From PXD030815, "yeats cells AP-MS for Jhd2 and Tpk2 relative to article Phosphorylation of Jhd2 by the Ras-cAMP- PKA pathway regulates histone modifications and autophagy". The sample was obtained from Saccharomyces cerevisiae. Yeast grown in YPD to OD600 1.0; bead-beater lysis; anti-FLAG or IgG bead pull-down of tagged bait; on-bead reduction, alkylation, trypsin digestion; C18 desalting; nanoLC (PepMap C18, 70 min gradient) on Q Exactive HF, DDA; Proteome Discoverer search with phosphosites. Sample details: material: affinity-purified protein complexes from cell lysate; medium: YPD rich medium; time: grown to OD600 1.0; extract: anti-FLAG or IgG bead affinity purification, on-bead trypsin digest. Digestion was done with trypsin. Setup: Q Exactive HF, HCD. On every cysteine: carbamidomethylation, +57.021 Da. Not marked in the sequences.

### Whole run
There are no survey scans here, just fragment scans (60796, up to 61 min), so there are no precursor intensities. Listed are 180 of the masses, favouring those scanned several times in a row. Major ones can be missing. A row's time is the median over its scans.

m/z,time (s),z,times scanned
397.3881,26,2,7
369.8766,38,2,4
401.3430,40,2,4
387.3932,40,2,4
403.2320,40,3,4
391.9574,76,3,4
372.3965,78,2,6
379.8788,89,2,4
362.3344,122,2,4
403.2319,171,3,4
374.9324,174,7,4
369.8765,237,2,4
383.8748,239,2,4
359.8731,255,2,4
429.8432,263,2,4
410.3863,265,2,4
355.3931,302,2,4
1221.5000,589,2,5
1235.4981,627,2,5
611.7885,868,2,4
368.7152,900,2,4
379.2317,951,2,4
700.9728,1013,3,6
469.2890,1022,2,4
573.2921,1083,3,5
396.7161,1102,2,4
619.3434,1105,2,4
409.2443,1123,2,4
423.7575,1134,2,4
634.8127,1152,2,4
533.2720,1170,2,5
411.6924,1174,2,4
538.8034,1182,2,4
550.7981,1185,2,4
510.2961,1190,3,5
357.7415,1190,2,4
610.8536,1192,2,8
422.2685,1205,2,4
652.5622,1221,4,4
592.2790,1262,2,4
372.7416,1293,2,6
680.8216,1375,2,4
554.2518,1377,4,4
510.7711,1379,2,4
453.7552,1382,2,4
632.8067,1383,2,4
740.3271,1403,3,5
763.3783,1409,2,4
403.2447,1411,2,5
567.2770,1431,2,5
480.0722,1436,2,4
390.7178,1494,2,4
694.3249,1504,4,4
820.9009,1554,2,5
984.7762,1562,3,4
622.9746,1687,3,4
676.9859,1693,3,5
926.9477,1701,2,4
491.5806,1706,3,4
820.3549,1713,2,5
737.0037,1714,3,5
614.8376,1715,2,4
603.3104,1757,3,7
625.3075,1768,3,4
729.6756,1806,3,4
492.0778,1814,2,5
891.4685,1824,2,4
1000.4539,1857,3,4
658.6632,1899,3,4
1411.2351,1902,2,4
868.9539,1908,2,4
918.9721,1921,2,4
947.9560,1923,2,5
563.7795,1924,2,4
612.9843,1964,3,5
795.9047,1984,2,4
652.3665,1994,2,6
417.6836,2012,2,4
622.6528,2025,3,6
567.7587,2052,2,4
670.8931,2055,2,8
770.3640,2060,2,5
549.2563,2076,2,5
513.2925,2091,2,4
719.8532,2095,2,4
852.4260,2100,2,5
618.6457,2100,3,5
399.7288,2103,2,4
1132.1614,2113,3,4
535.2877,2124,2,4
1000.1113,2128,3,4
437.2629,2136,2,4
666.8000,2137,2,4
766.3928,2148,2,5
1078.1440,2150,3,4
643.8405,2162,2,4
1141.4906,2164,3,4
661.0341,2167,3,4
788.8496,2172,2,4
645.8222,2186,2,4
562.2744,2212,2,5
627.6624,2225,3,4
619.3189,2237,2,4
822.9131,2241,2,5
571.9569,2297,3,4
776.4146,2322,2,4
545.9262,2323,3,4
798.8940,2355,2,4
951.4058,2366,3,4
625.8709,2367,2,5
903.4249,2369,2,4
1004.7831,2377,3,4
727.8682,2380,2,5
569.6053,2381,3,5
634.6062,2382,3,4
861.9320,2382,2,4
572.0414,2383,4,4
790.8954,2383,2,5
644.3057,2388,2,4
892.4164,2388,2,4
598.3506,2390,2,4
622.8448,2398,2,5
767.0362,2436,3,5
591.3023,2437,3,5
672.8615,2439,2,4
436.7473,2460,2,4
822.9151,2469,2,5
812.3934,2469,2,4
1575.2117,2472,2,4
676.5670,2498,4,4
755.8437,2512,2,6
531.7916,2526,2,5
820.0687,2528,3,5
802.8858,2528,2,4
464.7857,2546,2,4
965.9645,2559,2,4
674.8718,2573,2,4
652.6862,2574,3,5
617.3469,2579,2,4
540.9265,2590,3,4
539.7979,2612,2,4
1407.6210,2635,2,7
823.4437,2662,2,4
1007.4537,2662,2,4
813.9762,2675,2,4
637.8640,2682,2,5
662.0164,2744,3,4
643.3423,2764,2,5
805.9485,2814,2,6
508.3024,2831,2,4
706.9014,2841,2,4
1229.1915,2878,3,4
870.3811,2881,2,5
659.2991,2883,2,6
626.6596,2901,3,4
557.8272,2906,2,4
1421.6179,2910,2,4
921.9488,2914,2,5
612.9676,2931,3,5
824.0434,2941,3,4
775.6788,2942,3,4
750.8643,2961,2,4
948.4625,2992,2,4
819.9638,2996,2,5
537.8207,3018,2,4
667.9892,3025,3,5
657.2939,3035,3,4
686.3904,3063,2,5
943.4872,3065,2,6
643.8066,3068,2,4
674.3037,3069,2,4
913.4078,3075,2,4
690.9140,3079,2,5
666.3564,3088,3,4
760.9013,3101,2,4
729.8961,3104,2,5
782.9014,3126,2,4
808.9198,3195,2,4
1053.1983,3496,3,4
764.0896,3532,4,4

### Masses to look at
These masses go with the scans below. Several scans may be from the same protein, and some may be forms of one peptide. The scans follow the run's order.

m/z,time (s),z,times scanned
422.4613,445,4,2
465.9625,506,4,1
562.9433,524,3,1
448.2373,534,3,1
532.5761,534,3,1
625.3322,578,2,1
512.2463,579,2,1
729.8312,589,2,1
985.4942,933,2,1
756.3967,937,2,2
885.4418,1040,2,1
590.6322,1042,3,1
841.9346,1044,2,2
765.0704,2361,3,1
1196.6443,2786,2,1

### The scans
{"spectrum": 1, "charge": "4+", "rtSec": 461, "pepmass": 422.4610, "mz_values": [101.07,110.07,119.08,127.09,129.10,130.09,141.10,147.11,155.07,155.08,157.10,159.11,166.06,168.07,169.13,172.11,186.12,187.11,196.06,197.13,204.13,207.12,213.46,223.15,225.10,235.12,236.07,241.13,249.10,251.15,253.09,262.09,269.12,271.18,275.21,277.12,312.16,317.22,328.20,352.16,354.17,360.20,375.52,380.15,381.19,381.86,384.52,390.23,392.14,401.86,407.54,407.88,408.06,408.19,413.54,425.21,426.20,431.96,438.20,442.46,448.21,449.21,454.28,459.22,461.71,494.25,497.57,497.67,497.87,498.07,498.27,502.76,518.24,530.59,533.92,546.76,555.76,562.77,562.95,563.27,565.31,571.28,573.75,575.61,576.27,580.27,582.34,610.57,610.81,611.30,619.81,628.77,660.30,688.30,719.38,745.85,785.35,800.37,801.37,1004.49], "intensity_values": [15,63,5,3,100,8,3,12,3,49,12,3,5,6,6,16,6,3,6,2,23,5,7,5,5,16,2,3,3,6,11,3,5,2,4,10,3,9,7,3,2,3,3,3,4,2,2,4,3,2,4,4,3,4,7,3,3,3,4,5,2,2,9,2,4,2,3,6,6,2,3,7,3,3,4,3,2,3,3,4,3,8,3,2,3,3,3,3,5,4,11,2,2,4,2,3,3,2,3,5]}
Peak labels:
immonium Q	101.07
immonium H	110.07
y1-18	129.10
y1-17	130.09
y1	147.11
y3(2+)	159.11
a2	169.13
y2-18	186.12
y2-17	187.11
b2	197.13
y2	204.13
b3	312.16
y3	317.22
int VDH	352.16
y6(2+)	360.20
y11(3+)	381.19
y12(3+)	413.54
b4	449.21
y4	454.28
y13(3+)	459.22
y10-17(2+)	494.25
y14(3+)	497.57
y10(2+)	502.76
y15(3+)	530.59
y11-17(2+)	562.77
prec(3+)	562.95
y5-17	565.31
y11(2+)	571.28
y5	582.34
y12-17(2+)	611.30
y12(2+)	619.81
y6	719.38
y14(2+)	745.85
y10	1004.49
Likeliest peptide: PVDHPHGGGNHQHIGK - confident

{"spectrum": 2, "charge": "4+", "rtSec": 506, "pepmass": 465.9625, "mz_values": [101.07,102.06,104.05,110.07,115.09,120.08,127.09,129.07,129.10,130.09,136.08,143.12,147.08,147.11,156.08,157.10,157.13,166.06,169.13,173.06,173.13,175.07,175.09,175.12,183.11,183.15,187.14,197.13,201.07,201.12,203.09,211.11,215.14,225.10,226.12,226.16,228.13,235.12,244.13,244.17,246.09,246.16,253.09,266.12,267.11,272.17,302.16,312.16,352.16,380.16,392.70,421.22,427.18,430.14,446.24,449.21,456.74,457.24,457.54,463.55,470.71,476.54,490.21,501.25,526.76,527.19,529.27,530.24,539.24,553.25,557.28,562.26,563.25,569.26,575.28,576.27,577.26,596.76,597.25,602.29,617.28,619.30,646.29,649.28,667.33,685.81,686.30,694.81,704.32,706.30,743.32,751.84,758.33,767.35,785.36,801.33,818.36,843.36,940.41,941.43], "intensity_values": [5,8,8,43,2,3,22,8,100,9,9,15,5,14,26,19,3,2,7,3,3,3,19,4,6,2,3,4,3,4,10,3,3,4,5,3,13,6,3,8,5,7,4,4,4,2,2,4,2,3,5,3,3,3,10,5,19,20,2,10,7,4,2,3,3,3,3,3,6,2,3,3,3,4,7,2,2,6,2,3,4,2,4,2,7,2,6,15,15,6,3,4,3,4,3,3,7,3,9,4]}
Peak labels:
immonium Q	101.07
immonium M	104.05
immonium H	110.07
a2	129.10
y1	156.08
b2	157.10
int PV-28	169.13
int AM-28	175.09
int PV	197.13
int AM	203.09
int DH-28	225.10
b3	228.13
int HP	235.12
int MN	246.09
int DH	253.09
y2-18	266.12
y2-17	267.11
int PVD	312.16
int VDH	352.16
int PVDH	449.21
y13(3+)	463.55
y9(2+)	470.71
y10(2+)	539.24
b17(3+)	569.26
y11(2+)	596.76
y12(2+)	646.29
y6	649.28
y13-18(2+)	685.81
y13-17(2+)	686.30
y13(2+)	694.81
y7	706.30
y14-17(2+)	743.32
y14(2+)	751.84
y8	843.36
y9	940.41
Likeliest peptide: GVAMNPVDHPHGGGNHQH - confident

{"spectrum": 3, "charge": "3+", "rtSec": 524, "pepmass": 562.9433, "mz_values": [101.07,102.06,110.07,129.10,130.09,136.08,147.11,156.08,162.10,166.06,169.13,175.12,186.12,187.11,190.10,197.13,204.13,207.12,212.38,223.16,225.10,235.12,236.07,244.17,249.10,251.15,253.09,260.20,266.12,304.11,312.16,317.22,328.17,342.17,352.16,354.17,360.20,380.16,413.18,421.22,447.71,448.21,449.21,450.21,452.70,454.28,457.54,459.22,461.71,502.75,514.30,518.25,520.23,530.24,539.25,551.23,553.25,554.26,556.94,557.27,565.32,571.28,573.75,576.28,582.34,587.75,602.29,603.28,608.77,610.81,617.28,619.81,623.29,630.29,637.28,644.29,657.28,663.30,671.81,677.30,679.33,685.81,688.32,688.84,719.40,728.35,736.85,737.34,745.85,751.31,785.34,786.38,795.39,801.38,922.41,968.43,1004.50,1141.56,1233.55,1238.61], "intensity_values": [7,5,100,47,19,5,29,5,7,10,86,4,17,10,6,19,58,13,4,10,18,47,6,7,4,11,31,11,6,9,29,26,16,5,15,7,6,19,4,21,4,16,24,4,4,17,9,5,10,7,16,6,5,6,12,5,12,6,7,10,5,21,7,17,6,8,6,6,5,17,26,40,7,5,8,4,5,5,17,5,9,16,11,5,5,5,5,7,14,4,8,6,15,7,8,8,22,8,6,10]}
Same neutral mass as scan 1, in a different charge state. Recurring here: that scan's y5, y6, y6(2+), y10, y10(2+), y11(2+), y12(2+) and y14(2+).
Peak labels:
immonium Q	101.07
immonium H	110.07
y1-18	129.10
y1-17	130.09
y1	147.11
a2	169.13
y2-18	186.12
y2-17	187.11
b2	197.13
y2	204.13
int HP-28	207.12
int HI-28	223.16
int DH-28	225.10
int HP	235.12
int HI	251.15
int DH	253.09
int HQ	266.12
b3	312.16
y3	317.22
b6(2+)	342.17
int VDH	352.16
y6(2+)	360.20
a4	421.22
b4	449.21
y4	454.28
y10(2+)	502.75
int PHGGGN	520.23
b11(2+)	553.25
prec-18(3+)	556.94
prec-17(3+)	557.27
y11(2+)	571.28
y5	582.34
b12-17(2+)	608.77
b12(2+)	617.28
y12(2+)	619.81
b13-17(2+)	677.30
b13(2+)	685.81
y6	719.40
y14-18(2+)	736.85
y14-17(2+)	737.34
y14(2+)	745.85
y15-18(2+)	786.38
y15(2+)	795.39
b10	968.43
y10	1004.50
y11	1141.56
b12	1233.55
y12	1238.61
Likeliest peptide: PVDHPHGGGNHQHIGK - confident

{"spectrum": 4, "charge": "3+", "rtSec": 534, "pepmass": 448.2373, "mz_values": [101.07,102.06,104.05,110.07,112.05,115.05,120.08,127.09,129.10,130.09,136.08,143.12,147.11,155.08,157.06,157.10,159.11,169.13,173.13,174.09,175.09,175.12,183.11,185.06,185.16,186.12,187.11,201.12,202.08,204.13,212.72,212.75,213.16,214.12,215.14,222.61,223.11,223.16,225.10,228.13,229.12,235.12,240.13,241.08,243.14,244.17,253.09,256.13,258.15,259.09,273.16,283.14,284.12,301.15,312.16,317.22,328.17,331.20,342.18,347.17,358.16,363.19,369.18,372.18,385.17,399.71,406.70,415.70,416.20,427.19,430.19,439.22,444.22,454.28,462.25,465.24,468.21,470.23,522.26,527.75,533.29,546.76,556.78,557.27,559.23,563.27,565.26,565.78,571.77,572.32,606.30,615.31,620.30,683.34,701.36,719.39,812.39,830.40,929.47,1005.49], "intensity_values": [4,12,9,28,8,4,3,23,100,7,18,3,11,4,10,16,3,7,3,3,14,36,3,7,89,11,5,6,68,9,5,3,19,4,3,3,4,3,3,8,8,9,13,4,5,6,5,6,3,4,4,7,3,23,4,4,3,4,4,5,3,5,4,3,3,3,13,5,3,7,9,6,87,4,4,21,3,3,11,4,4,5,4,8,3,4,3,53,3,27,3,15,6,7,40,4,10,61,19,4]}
Peak labels:
immonium E	102.06
int PG-28	127.09
int PG	155.08
int VS-28	159.11
y3(2+)	174.09
y1	175.12
a2	185.16
int NV-28	186.12
int VS	187.11
int VE-28	201.12
int SN	202.08
b2	213.16
int NV	214.12
y4(2+)	222.61
int VE	229.12
int EK-18	240.13
int EE-18	241.08
int EK	258.15
int EE	259.09
int VSN-18	283.14
int VSN	301.15
y6-18(2+)	342.18
y3	347.17
y7-18(2+)	406.70
y7(2+)	415.70
y4-17	427.19
int SNVE	430.19
y4	444.22
y8(2+)	465.24
y9(2+)	522.26
y10-17(2+)	557.27
y10(2+)	565.78
y5	572.32
y11-18(2+)	606.30
y11(2+)	615.31
y6-18	683.34
y6	701.36
y7-18	812.39
y7	830.40
y8	929.47
Likeliest peptide: IVSNVEEKPGDR - confident

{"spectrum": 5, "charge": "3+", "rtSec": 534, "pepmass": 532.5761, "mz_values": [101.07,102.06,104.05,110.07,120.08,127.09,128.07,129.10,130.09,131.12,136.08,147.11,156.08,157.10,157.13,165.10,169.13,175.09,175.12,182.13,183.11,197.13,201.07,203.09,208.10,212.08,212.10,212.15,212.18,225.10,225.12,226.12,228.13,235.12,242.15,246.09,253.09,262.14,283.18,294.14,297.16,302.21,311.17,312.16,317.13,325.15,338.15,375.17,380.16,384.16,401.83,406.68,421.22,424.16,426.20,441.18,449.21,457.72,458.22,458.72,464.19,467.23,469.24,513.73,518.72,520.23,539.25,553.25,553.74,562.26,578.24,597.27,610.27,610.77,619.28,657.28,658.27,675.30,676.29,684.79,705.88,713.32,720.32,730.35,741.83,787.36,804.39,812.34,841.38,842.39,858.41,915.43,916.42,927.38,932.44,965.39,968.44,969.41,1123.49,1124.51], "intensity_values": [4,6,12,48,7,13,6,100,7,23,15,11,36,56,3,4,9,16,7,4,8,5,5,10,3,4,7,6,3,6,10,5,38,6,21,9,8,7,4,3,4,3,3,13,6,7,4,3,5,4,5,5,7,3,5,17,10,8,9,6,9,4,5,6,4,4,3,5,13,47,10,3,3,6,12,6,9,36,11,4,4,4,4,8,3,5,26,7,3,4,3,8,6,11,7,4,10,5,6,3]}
Against scan 2, this peptide measures about 265.11 Da lighter. Shared peaks include scan 2's b2, b3 and y1. Shifted by that mass, divided by the ion's charge: that scan's y6 to 384.16 (y4 here), y7 to 441.18 (y5 here), y8 to 578.24 (y6 here), y9 to 675.30 (y7 here), y9(2+) to 338.15 (y7(2+) here).
Peak labels:
immonium M	104.05
immonium H	110.07
a2	129.10
y1	156.08
b2	157.10
int PV-28	169.13
int AM-28	175.09
int PV	197.13
int AM	203.09
int NP	212.10
b3	228.13
int HP	235.12
int MN	246.09
y2-17	253.09
int NPV	311.17
int PVD	312.16
int AMN	317.13
y7(2+)	338.15
y4	384.16
y8(2+)	406.68
y5-17	424.16
int NPVD	426.20
y5	441.18
int PVDH	449.21
y9(2+)	464.19
y10(2+)	513.73
int PHGGGN	520.23
b6-17	553.25
y11-17(2+)	553.74
y11(2+)	562.26
y6	578.24
y12-18(2+)	610.27
y12-17(2+)	610.77
y12(2+)	619.28
y7-17	658.27
y7	675.30
y13-17(2+)	676.29
y13(2+)	684.79
y14(2+)	720.32
y9	927.38
y11	1123.49
Likeliest peptide: GVAMNPVDHPHGGGNH - confident

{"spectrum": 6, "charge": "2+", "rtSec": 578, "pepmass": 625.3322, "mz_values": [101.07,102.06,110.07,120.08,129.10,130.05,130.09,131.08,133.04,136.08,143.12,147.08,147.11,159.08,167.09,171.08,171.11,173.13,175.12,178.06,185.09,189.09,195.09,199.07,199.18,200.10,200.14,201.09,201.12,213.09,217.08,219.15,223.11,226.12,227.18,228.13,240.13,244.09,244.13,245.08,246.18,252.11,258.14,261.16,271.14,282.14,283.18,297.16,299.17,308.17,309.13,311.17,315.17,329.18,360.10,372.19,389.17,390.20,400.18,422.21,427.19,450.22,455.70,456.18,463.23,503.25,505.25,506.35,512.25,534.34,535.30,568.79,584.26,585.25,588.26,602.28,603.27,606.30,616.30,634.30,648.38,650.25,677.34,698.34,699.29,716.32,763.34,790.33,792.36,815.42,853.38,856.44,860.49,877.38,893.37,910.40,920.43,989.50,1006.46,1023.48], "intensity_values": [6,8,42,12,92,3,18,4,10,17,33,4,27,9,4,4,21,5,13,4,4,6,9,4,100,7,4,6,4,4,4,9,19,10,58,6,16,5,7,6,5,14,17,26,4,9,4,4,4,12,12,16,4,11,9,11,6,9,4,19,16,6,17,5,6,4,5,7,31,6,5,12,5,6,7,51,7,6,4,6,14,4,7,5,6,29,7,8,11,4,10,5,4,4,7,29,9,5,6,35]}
Peak labels:
immonium E	102.06
immonium H	110.07
y1-18	129.10
y1-17	130.09
int IG-28	143.12
y1	147.11
int GH-28	167.09
int IG	171.11
int PD-28	185.09
int GH	195.09
a2	199.18
int PD	213.09
int DE-28	217.08
b2	227.18
int EN	244.09
y2-17	244.13
int DE	245.08
int HN	252.11
y2	261.16
int IGH	308.17
int GHN	309.13
y3-18	372.19
y3	390.20
int IGHN	422.21
y7(2+)	427.19
y8(2+)	455.70
a5	506.35
y9(2+)	512.25
b5	534.34
y10(2+)	568.79
y5-18	584.26
y5-17	585.25
y5	602.28
b6	648.38
y6-17	699.29
y6	716.32
y7	853.38
y8-17	893.37
y8	910.40
b9	989.50
y9-17	1006.46
y9	1023.48
Likeliest peptide: IIIGHNPDENK - confident

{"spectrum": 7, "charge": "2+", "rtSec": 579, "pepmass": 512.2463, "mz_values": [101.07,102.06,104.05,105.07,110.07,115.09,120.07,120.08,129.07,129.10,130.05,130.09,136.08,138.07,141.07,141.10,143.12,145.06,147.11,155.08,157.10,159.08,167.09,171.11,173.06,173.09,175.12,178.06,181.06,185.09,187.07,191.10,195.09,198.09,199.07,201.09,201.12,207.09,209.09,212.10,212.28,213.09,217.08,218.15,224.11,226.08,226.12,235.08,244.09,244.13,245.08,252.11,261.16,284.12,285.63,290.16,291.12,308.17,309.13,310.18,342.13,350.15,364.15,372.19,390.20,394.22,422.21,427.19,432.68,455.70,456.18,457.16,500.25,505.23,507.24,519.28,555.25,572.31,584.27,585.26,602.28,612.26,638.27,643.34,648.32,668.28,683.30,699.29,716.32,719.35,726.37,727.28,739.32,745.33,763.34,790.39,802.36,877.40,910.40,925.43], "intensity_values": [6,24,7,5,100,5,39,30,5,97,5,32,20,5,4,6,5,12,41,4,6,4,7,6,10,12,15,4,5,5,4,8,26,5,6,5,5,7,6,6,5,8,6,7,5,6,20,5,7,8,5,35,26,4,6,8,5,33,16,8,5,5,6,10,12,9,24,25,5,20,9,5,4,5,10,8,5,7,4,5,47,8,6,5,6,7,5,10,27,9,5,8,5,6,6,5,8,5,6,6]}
Compared with scan 6, this peptide measures about 226.17 Da lighter. Shared peaks include scan 6's y1, y2, y3, y5, y6, y7(2+), y8 and y8(2+). Moved by the same mass: that scan's b5 to 308.17 (b3 here), b6 to 422.21 (b4 here), b9 to 763.34 (b7 here).
Peak labels:
immonium E	102.06
immonium H	110.07
y1-18	129.10
y1-17	130.09
a2	143.12
y1	147.11
int GH-28	167.09
b2	171.11
int PD-28	185.09
int GH	195.09
int NP	212.10
int PD	213.09
int DE-28	217.08
int HN-28	224.11
int EN-18	226.08
int EN	244.09
y2-17	244.13
int DE	245.08
int HN	252.11
y2	261.16
b3-18	290.16
b3	308.17
int GHN	309.13
int PDE	342.13
y6-17(2+)	350.15
y3-18	372.19
y3	390.20
a4	394.22
b4	422.21
y7(2+)	427.19
y8(2+)	455.70
int NPDE	456.18
y4	505.23
y5-18	584.27
y5-17	585.26
y5	602.28
y6-17	699.29
y6	716.32
b7-18	745.33
b7	763.34
y8	910.40
Likeliest peptide: IGHNPDENK - confident

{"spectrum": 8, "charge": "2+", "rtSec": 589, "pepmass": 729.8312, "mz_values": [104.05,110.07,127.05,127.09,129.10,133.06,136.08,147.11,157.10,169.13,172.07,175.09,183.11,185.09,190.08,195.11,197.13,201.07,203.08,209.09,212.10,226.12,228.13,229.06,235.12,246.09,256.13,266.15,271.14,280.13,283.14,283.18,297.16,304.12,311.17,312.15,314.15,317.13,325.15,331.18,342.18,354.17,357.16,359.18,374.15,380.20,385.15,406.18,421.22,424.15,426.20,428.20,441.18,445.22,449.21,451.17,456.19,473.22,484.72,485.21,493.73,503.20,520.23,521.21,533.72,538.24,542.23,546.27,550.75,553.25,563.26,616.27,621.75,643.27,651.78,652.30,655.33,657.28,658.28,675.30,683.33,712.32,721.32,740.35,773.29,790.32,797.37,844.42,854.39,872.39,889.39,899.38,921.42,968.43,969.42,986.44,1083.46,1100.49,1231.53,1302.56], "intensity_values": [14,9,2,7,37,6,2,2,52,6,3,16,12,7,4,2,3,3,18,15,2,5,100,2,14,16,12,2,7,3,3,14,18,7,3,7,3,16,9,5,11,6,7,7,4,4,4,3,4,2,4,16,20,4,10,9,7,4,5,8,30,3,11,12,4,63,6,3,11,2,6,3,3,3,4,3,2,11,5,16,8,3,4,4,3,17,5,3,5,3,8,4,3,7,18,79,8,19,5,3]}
Against scan 5, this peptide measures about 137.06 Da lighter. Recurring here: that scan's b2 and b3. Shifted by that mass: that scan's y5 to 304.12 (y4 here), y6 to 441.18 (y5 here), y7 to 538.24 (y6 here), y9 to 790.32 (y8 here), y11 to 986.44 (y10 here).
Peak labels:
immonium M	104.05
immonium H	110.07
a2	129.10
y1	133.06
b2	157.10
int PV-28	169.13
y2-18	172.07
int AM-28	175.09
y2	190.08
int PV	197.13
int AM	203.08
int NP	212.10
b3	228.13
int HP	235.12
int MN	246.09
y4	304.12
int NPV	311.17
int PVD	312.15
int AMN	317.13
a4	331.18
b4	359.18
int PHGGG	406.18
int NPVD	426.20
y5	441.18
a5	445.22
int PVDH	449.21
b5-17	456.19
b5	473.22
y10-18(2+)	484.72
y10-17(2+)	485.21
y10(2+)	493.73
y6-17	521.21
y6	538.24
y11-17(2+)	542.23
int PVDHP	546.27
y11(2+)	550.75
b6-17	553.25
y12(2+)	616.27
y13-17(2+)	643.27
y13(2+)	651.78
y7	675.30
int PVDHPH	683.33
prec-17(2+)	721.32
y8-17	773.29
y8	790.32
y9	889.39
b9	921.42
y10-18	968.43
y10-17	969.42
y10	986.44
y11-17	1083.46
y11	1100.49
y12	1231.53
y13	1302.56
Likeliest peptide: GVAMNPVDHPHGGGN - confident

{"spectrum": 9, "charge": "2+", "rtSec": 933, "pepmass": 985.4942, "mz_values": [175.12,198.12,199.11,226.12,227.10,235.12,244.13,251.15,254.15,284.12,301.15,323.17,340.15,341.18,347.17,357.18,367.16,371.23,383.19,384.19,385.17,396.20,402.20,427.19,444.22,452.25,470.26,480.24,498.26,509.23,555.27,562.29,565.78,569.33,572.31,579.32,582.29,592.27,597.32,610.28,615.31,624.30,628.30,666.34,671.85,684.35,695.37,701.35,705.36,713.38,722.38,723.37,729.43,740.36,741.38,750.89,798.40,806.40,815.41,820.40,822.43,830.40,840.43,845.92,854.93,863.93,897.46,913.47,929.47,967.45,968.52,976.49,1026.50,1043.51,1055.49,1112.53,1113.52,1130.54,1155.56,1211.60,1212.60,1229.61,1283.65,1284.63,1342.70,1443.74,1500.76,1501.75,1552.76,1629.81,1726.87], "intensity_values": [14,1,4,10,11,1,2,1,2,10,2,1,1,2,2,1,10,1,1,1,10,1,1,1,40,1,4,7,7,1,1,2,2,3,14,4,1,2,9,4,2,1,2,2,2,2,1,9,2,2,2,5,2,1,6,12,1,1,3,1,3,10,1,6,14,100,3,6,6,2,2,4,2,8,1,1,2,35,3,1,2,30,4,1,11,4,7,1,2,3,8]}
Compared with scan 4, this peptide measures about 627.28 Da heavier. Shared peaks include scan 4's y3, y4, y5, y6, y7, y8, y10(2+) and y11(2+).
Peak labels:
y1	175.12
int PE-28	199.11
b3-18	226.12
int PE	227.10
b3	244.13
int PEG	284.12
int VSN	301.15
b4-18	323.17
b4	341.18
y3	347.17
int GTIV	371.23
int VPEG	383.19
int PEGT	385.17
y4-17	427.19
y4	444.22
int PEGTI	498.26
b6-18	509.23
y10(2+)	565.78
y5	572.31
int PEGTIV	597.32
b7-18	610.28
y11(2+)	615.31
b7	628.30
y12(2+)	671.85
y6	701.35
a8	713.38
y13(2+)	722.38
b8-18	723.37
b8	741.38
y14(2+)	750.89
y15-18(2+)	806.40
y15(2+)	815.41
b9-18	822.43
y7	830.40
y16-18(2+)	854.93
y16(2+)	863.93
y17(2+)	913.47
y8	929.47
prec-18(2+)	976.49
y9	1043.51
y10-18	1112.53
y10-17	1113.52
y10	1130.54
y11-18	1211.60
y11	1229.61
y12	1342.70
y13	1443.74
y14	1500.76
y15	1629.81
y16	1726.87
Likeliest peptide: GSVPEGTIVSNVEEKPGDR - confident

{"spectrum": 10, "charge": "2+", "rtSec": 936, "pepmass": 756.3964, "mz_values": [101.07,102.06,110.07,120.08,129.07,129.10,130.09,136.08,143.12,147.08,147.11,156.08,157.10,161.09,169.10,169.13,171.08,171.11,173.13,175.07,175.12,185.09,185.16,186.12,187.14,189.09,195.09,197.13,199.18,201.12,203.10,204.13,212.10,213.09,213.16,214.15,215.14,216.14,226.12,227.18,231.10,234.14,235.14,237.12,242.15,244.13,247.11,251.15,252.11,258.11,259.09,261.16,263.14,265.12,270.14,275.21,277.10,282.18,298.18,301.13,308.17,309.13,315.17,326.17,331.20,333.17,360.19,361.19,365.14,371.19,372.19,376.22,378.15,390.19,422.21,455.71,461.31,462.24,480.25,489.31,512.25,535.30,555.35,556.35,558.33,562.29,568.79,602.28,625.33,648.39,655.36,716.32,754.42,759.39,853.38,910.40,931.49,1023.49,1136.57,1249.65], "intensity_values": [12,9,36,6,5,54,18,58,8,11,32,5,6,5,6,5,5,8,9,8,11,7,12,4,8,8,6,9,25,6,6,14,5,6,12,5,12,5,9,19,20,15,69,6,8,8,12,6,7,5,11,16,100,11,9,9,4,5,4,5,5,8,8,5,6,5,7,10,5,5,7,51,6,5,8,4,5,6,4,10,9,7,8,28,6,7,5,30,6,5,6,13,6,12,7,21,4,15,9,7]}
Compared with scan 6, the neutral mass is about 262.13 Da heavier. Shared peaks include scan 6's y5, y6, y7, y8, y8(2+), y9, y9(2+) and y10(2+). Shifted by that mass: scan 6's b2 to 489.31 (b4 here).
Peak labels:
immonium E	102.06
immonium H	110.07
y1-18	129.10
y1-17	130.09
immonium Y	136.08
int IG-28	143.12
y1	147.11
int IG	171.11
int PD-28	185.09
int VI-28	185.16
int GH	195.09
int II-28	199.18
int NP	212.10
int PD	213.09
int VI	213.16
int II	227.18
a2	235.14
y2-17	244.13
int HN	252.11
y2	261.16
b2	263.14
int IGH	308.17
int GHN	309.13
y3-18	372.19
b3	376.22
int IGHN	422.21
y8(2+)	455.71
a4	461.31
b4	489.31
y9(2+)	512.25
y10(2+)	568.79
y5	602.28
y11(2+)	625.33
y6	716.32
y7	853.38
y8	910.40
y9	1023.49
y10	1136.57
y11	1249.65
Likeliest peptide: YVIIIGHNPDENK - confident

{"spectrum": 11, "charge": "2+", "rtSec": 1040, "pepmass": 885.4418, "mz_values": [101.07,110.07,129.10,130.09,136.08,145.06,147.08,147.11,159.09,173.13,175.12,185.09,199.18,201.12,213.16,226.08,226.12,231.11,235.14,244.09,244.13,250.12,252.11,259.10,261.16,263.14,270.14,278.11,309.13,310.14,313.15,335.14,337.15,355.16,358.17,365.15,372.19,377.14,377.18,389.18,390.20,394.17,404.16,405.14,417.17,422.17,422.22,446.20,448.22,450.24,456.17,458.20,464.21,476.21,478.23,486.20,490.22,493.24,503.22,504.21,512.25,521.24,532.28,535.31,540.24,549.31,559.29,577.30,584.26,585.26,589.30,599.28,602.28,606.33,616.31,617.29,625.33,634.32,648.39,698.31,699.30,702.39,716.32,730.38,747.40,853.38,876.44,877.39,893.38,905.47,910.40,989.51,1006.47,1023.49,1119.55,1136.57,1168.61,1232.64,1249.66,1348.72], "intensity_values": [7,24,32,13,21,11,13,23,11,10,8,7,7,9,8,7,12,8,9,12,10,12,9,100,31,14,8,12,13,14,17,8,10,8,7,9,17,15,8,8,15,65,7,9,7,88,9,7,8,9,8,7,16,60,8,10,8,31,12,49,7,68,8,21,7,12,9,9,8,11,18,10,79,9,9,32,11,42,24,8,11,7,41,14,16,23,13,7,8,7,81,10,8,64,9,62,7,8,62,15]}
Relative to scan 10, the neutral mass is about 258.09 Da heavier. Shared peaks include that scan's y5, y6, y7, y8, y9, y10, y11 and y11(2+). Shifted by that mass: that scan's b2 to 521.24 (b5 here), b3 to 634.32 (b6 here), b4 to 747.40 (b7 here).
Peak labels:
immonium H	110.07
y1-18	129.10
y1-17	130.09
immonium Y	136.08
b2	145.06
y1	147.11
int VI	213.16
int EN-18	226.08
a3	231.11
int YV-28	235.14
int EN	244.09
y2-17	244.13
int NY-28	250.12
int HN	252.11
b3	259.10
y2	261.16
int YV	263.14
int NY	278.11
int GHN	309.13
int GNY	335.14
y3-18	372.19
int NYV	377.18
y3	390.20
a4	394.17
b4-18	404.16
b4-17	405.14
b4	422.17
int IGHN	422.22
a5	493.24
b5-18	503.22
b5-17	504.21
b5	521.24
y5-18	584.26
y5-17	585.26
y5	602.28
a6	606.33
b6-18	616.31
b6-17	617.29
y11(2+)	625.33
b6	634.32
y6-18	698.31
y6-17	699.30
y6	716.32
b7-17	730.38
b7	747.40
y7	853.38
prec-18(2+)	876.44
y8-17	893.38
y8	910.40
y9	1023.49
y10-17	1119.55
y10	1136.57
b11	1168.61
y11-17	1232.64
y11	1249.66
y12	1348.72
Likeliest peptide: SGNYVIIIGHNPDENK - confident

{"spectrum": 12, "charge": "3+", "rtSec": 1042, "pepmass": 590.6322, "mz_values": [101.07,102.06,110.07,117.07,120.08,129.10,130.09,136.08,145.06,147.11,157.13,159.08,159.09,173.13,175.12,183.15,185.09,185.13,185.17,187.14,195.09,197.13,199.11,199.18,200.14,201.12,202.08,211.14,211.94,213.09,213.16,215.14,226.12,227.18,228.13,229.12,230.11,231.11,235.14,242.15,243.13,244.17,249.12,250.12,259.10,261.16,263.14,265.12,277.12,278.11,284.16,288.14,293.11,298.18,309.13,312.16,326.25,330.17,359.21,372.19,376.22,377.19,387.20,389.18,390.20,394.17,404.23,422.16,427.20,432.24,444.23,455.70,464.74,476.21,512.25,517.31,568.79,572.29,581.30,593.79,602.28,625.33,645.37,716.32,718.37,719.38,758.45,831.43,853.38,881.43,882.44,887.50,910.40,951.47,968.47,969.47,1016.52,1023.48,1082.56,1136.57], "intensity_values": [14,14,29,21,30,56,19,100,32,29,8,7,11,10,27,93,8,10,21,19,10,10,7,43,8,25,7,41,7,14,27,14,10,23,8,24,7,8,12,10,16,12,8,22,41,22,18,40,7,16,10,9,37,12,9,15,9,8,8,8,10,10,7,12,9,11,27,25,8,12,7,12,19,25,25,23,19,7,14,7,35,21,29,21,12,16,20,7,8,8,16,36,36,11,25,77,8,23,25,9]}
Same neutral mass as scan 11, at another charge and at about the same time. Shared peaks include that scan's y3, y5, y6, y7, y8, y9, y10 and y11(2+).
Peak labels:
immonium E	102.06
immonium H	110.07
a2	117.07
y1-18	129.10
y1-17	130.09
immonium Y	136.08
b2	145.06
y1	147.11
a3	231.11
b3	259.10
y2	261.16
int GHN	309.13
int VII	326.25
y3-18	372.19
int YVI	376.22
y3	390.20
y7(2+)	427.20
y8(2+)	455.70
y9(2+)	512.25
y10(2+)	568.79
y5	602.28
y11(2+)	625.33
y6	716.32
y7	853.38
y8	910.40
y9	1023.48
y10	1136.57
Likeliest peptide: SGNYVIIIGHNPDENK - confident

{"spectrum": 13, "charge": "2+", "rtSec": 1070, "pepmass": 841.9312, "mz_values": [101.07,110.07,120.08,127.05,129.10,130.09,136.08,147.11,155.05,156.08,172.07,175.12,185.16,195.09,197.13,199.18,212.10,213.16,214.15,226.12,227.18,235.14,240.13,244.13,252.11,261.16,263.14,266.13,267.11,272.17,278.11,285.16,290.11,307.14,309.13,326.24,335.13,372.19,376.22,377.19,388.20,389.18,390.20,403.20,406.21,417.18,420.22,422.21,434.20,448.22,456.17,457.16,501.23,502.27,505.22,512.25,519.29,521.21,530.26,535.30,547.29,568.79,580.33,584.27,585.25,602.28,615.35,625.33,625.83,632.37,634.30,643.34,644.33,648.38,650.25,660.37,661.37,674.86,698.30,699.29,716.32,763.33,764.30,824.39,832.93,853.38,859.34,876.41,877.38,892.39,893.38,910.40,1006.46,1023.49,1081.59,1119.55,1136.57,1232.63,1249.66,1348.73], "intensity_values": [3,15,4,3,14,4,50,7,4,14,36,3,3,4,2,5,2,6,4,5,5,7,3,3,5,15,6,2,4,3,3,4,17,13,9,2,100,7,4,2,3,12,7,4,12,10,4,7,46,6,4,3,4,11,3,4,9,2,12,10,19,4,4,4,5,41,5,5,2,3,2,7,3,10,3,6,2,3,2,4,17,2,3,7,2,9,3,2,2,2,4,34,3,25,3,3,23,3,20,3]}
Relative to scan 11, the neutral mass is about 87.02 Da lighter. The peaks in common include that scan's y6, y7, y8, y9, y10, y11, y11(2+) and y12. Shifted by that mass: that scan's b4 to 335.13 (b3 here), b5 to 434.20 (b4 here), b6 to 547.29 (b5 here), b7 to 660.37 (b6 here), b11 to 1081.59 (b10 here).
Peak labels:
immonium H	110.07
y1-18	129.10
y1-17	130.09
immonium Y	136.08
y1	147.11
b2-17	155.05
b2	172.07
int VI-28	185.16
int GH	195.09
int II-28	199.18
int NP	212.10
int VI	213.16
int II	227.18
int YV-28	235.14
y2-17	244.13
int HN	252.11
y2	261.16
int YV	263.14
int NY	278.11
a3	307.14
int GHN	309.13
int VII	326.24
b3	335.13
y3-18	372.19
int YVI	376.22
y3	390.20
a4	406.21
b4-17	417.18
int IGHN	422.21
b4	434.20
y4	505.22
y9(2+)	512.25
a5	519.29
b5-17	530.26
b5	547.29
y10(2+)	568.79
y5-18	584.27
y5-17	585.25
y5	602.28
y11(2+)	625.33
a6	632.37
b6-17	643.34
b6	660.37
y12(2+)	674.86
y6-17	699.29
y6	716.32
prec-18(2+)	832.93
y7	853.38
y8-18	892.39
y8-17	893.38
y8	910.40
y9-17	1006.46
y9	1023.49
b10	1081.59
y10-17	1119.55
y10	1136.57
y11-17	1232.63
y11	1249.66
y12	1348.73
Likeliest peptide: GNYVIIIGHNPDENK - confident

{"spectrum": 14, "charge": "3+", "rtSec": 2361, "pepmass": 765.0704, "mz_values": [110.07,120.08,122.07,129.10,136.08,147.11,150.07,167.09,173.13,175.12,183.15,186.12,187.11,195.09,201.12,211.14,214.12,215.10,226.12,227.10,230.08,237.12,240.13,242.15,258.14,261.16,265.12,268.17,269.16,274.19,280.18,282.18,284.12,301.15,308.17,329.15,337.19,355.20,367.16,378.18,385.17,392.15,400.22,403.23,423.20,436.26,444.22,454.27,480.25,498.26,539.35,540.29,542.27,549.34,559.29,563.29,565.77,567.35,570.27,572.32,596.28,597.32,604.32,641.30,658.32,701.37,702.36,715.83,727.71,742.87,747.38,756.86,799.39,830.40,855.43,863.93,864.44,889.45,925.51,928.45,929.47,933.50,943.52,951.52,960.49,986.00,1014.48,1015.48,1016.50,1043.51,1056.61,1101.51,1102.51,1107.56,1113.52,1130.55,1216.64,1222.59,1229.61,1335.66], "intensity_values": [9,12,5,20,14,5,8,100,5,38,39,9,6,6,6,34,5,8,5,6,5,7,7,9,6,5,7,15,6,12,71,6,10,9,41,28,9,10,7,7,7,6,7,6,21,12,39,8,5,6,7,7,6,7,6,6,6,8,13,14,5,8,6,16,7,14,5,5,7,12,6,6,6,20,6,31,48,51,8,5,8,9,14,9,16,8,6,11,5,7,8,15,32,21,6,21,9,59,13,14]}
Relative to scan 9, the neutral mass is about 323.22 Da heavier. Shared peaks include scan 9's y5, y7, y8, y9, y10, y10(2+), y11 and y16(2+). Moved by the same mass: that scan's b3 to 567.35 (b6 here), b7 to 951.52 (b10 here).
Peak labels:
y1	175.12
a2	183.15
b2	211.14
int LGS-18	240.13
int LGS	258.14
int PLG	268.17
int PEG	284.12
int VSN	301.15
int EKP-18	337.19
int EKP	355.20
int PEGT	385.17
int VSNV	400.22
y4	444.22
int PLGSV	454.27
int PEGTI	498.26
a6	539.35
b6-18	549.34
y10(2+)	565.77
b6	567.35
y5	572.32
int PEGTIV	597.32
y7	830.40
y16-17(2+)	855.43
y16(2+)	863.93
y16(2+) iso1	864.44
y8	929.47
b10-18	933.50
b10	951.52
y9	1043.51
y10-17	1113.52
y10	1130.55
y11	1229.61
Likeliest peptide: LPLGSVPEGTIVSNVEEKPGDR - confident

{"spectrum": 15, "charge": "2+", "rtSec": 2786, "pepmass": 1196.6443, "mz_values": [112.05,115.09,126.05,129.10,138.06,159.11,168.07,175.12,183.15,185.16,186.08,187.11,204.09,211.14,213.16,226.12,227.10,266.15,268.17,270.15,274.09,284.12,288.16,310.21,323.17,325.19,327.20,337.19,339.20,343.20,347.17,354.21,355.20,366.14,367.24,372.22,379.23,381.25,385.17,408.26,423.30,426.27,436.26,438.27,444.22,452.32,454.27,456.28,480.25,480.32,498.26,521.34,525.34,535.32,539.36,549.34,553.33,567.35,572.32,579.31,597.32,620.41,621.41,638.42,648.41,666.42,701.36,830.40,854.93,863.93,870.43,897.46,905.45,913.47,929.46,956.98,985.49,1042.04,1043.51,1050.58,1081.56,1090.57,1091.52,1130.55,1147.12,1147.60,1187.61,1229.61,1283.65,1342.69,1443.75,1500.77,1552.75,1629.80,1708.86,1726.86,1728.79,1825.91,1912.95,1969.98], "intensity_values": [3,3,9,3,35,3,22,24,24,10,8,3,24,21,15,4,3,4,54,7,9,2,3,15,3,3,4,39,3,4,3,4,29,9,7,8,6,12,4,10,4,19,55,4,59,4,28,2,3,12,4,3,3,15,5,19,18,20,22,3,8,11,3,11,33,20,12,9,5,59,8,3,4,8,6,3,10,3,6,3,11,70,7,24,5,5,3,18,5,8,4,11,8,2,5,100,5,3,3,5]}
Against scan 14, this peptide measures about 99.08 Da heavier. Shared peaks include scan 14's y4, y5, y7, y8, y9, y10, y11 and y16(2+). Shifted by that mass: that scan's b6 to 666.42 (b7 here).
Peak labels:
int SV-28	159.11
y1	175.12
int LP-28	183.15
a2	185.16
int SV	187.11
int LP	211.14
b2	213.16
int PE	227.10
int PLG	268.17
int PEG	284.12
b3	310.21
int EKP-18	337.19
y3	347.17
int EKP	355.20
int LPLG	381.25
int PEGT	385.17
b4	423.30
y4	444.22
a5	452.32
int PLGSV	454.27
b5	480.32
int PEGTI	498.26
a6	539.36
b6-18	549.34
b6	567.35
y5	572.32
int PEGTIV	597.32
a7	638.42
b7-18	648.41
b7	666.42
y6	701.36
y7	830.40
y16-18(2+)	854.93
y16(2+)	863.93
y17(2+)	913.47
y8	929.46
y18(2+)	956.98
y19(2+)	985.49
y20(2+)	1042.04
y9	1043.51
b11	1050.58
y21-18(2+)	1081.56
y21(2+)	1090.57
y10	1130.55
y11	1229.61
y12	1342.69
y13	1443.75
y14	1500.77
y15	1629.80
y16-18	1708.86
y16	1726.86
y18	1912.95
y19	1969.98
Likeliest peptide: VLPLGSVPEGTIVSNVEEKPGDR - confident

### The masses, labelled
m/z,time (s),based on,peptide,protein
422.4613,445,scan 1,PVDHPHGGGNHQHIGK,RPL2B
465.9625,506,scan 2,GVAMNPVDHPHGGGNHQH,RPL2B
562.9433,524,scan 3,PVDHPHGGGNHQHIGK,RPL2B
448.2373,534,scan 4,IVSNVEEKPGDR,RPL2B
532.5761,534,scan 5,GVAMNPVDHPHGGGNH,RPL2B
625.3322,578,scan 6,IIIGHNPDENK,RPL2B
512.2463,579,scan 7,IGHNPDENK,RPL2B
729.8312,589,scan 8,GVAMNPVDHPHGGGN,RPL2B
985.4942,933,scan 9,GSVPEGTIVSNVEEKPGDR,RPL2B
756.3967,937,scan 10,YVIIIGHNPDENK,RPL2B
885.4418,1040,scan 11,SGNYVIIIGHNPDENK,RPL2B
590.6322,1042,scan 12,SGNYVIIIGHNPDENK,RPL2B
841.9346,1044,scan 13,GNYVIIIGHNPDENK,RPL2B
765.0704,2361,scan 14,LPLGSVPEGTIVSNVEEKPGDR,RPL2B
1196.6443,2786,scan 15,VLPLGSVPEGTIVSNVEEKPGDR,RPL2B

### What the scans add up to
- Scans 1, 2, 3, 4, 5, 6, 7, 8, 9, 10, 11, 12, 13, 14 and 15: 13 peptides of Large ribosomal subunit protein uL2B (RPL2B, P0CX46). These scans cover residues 101-123, 130-145 and 201-221 of its 254 residues.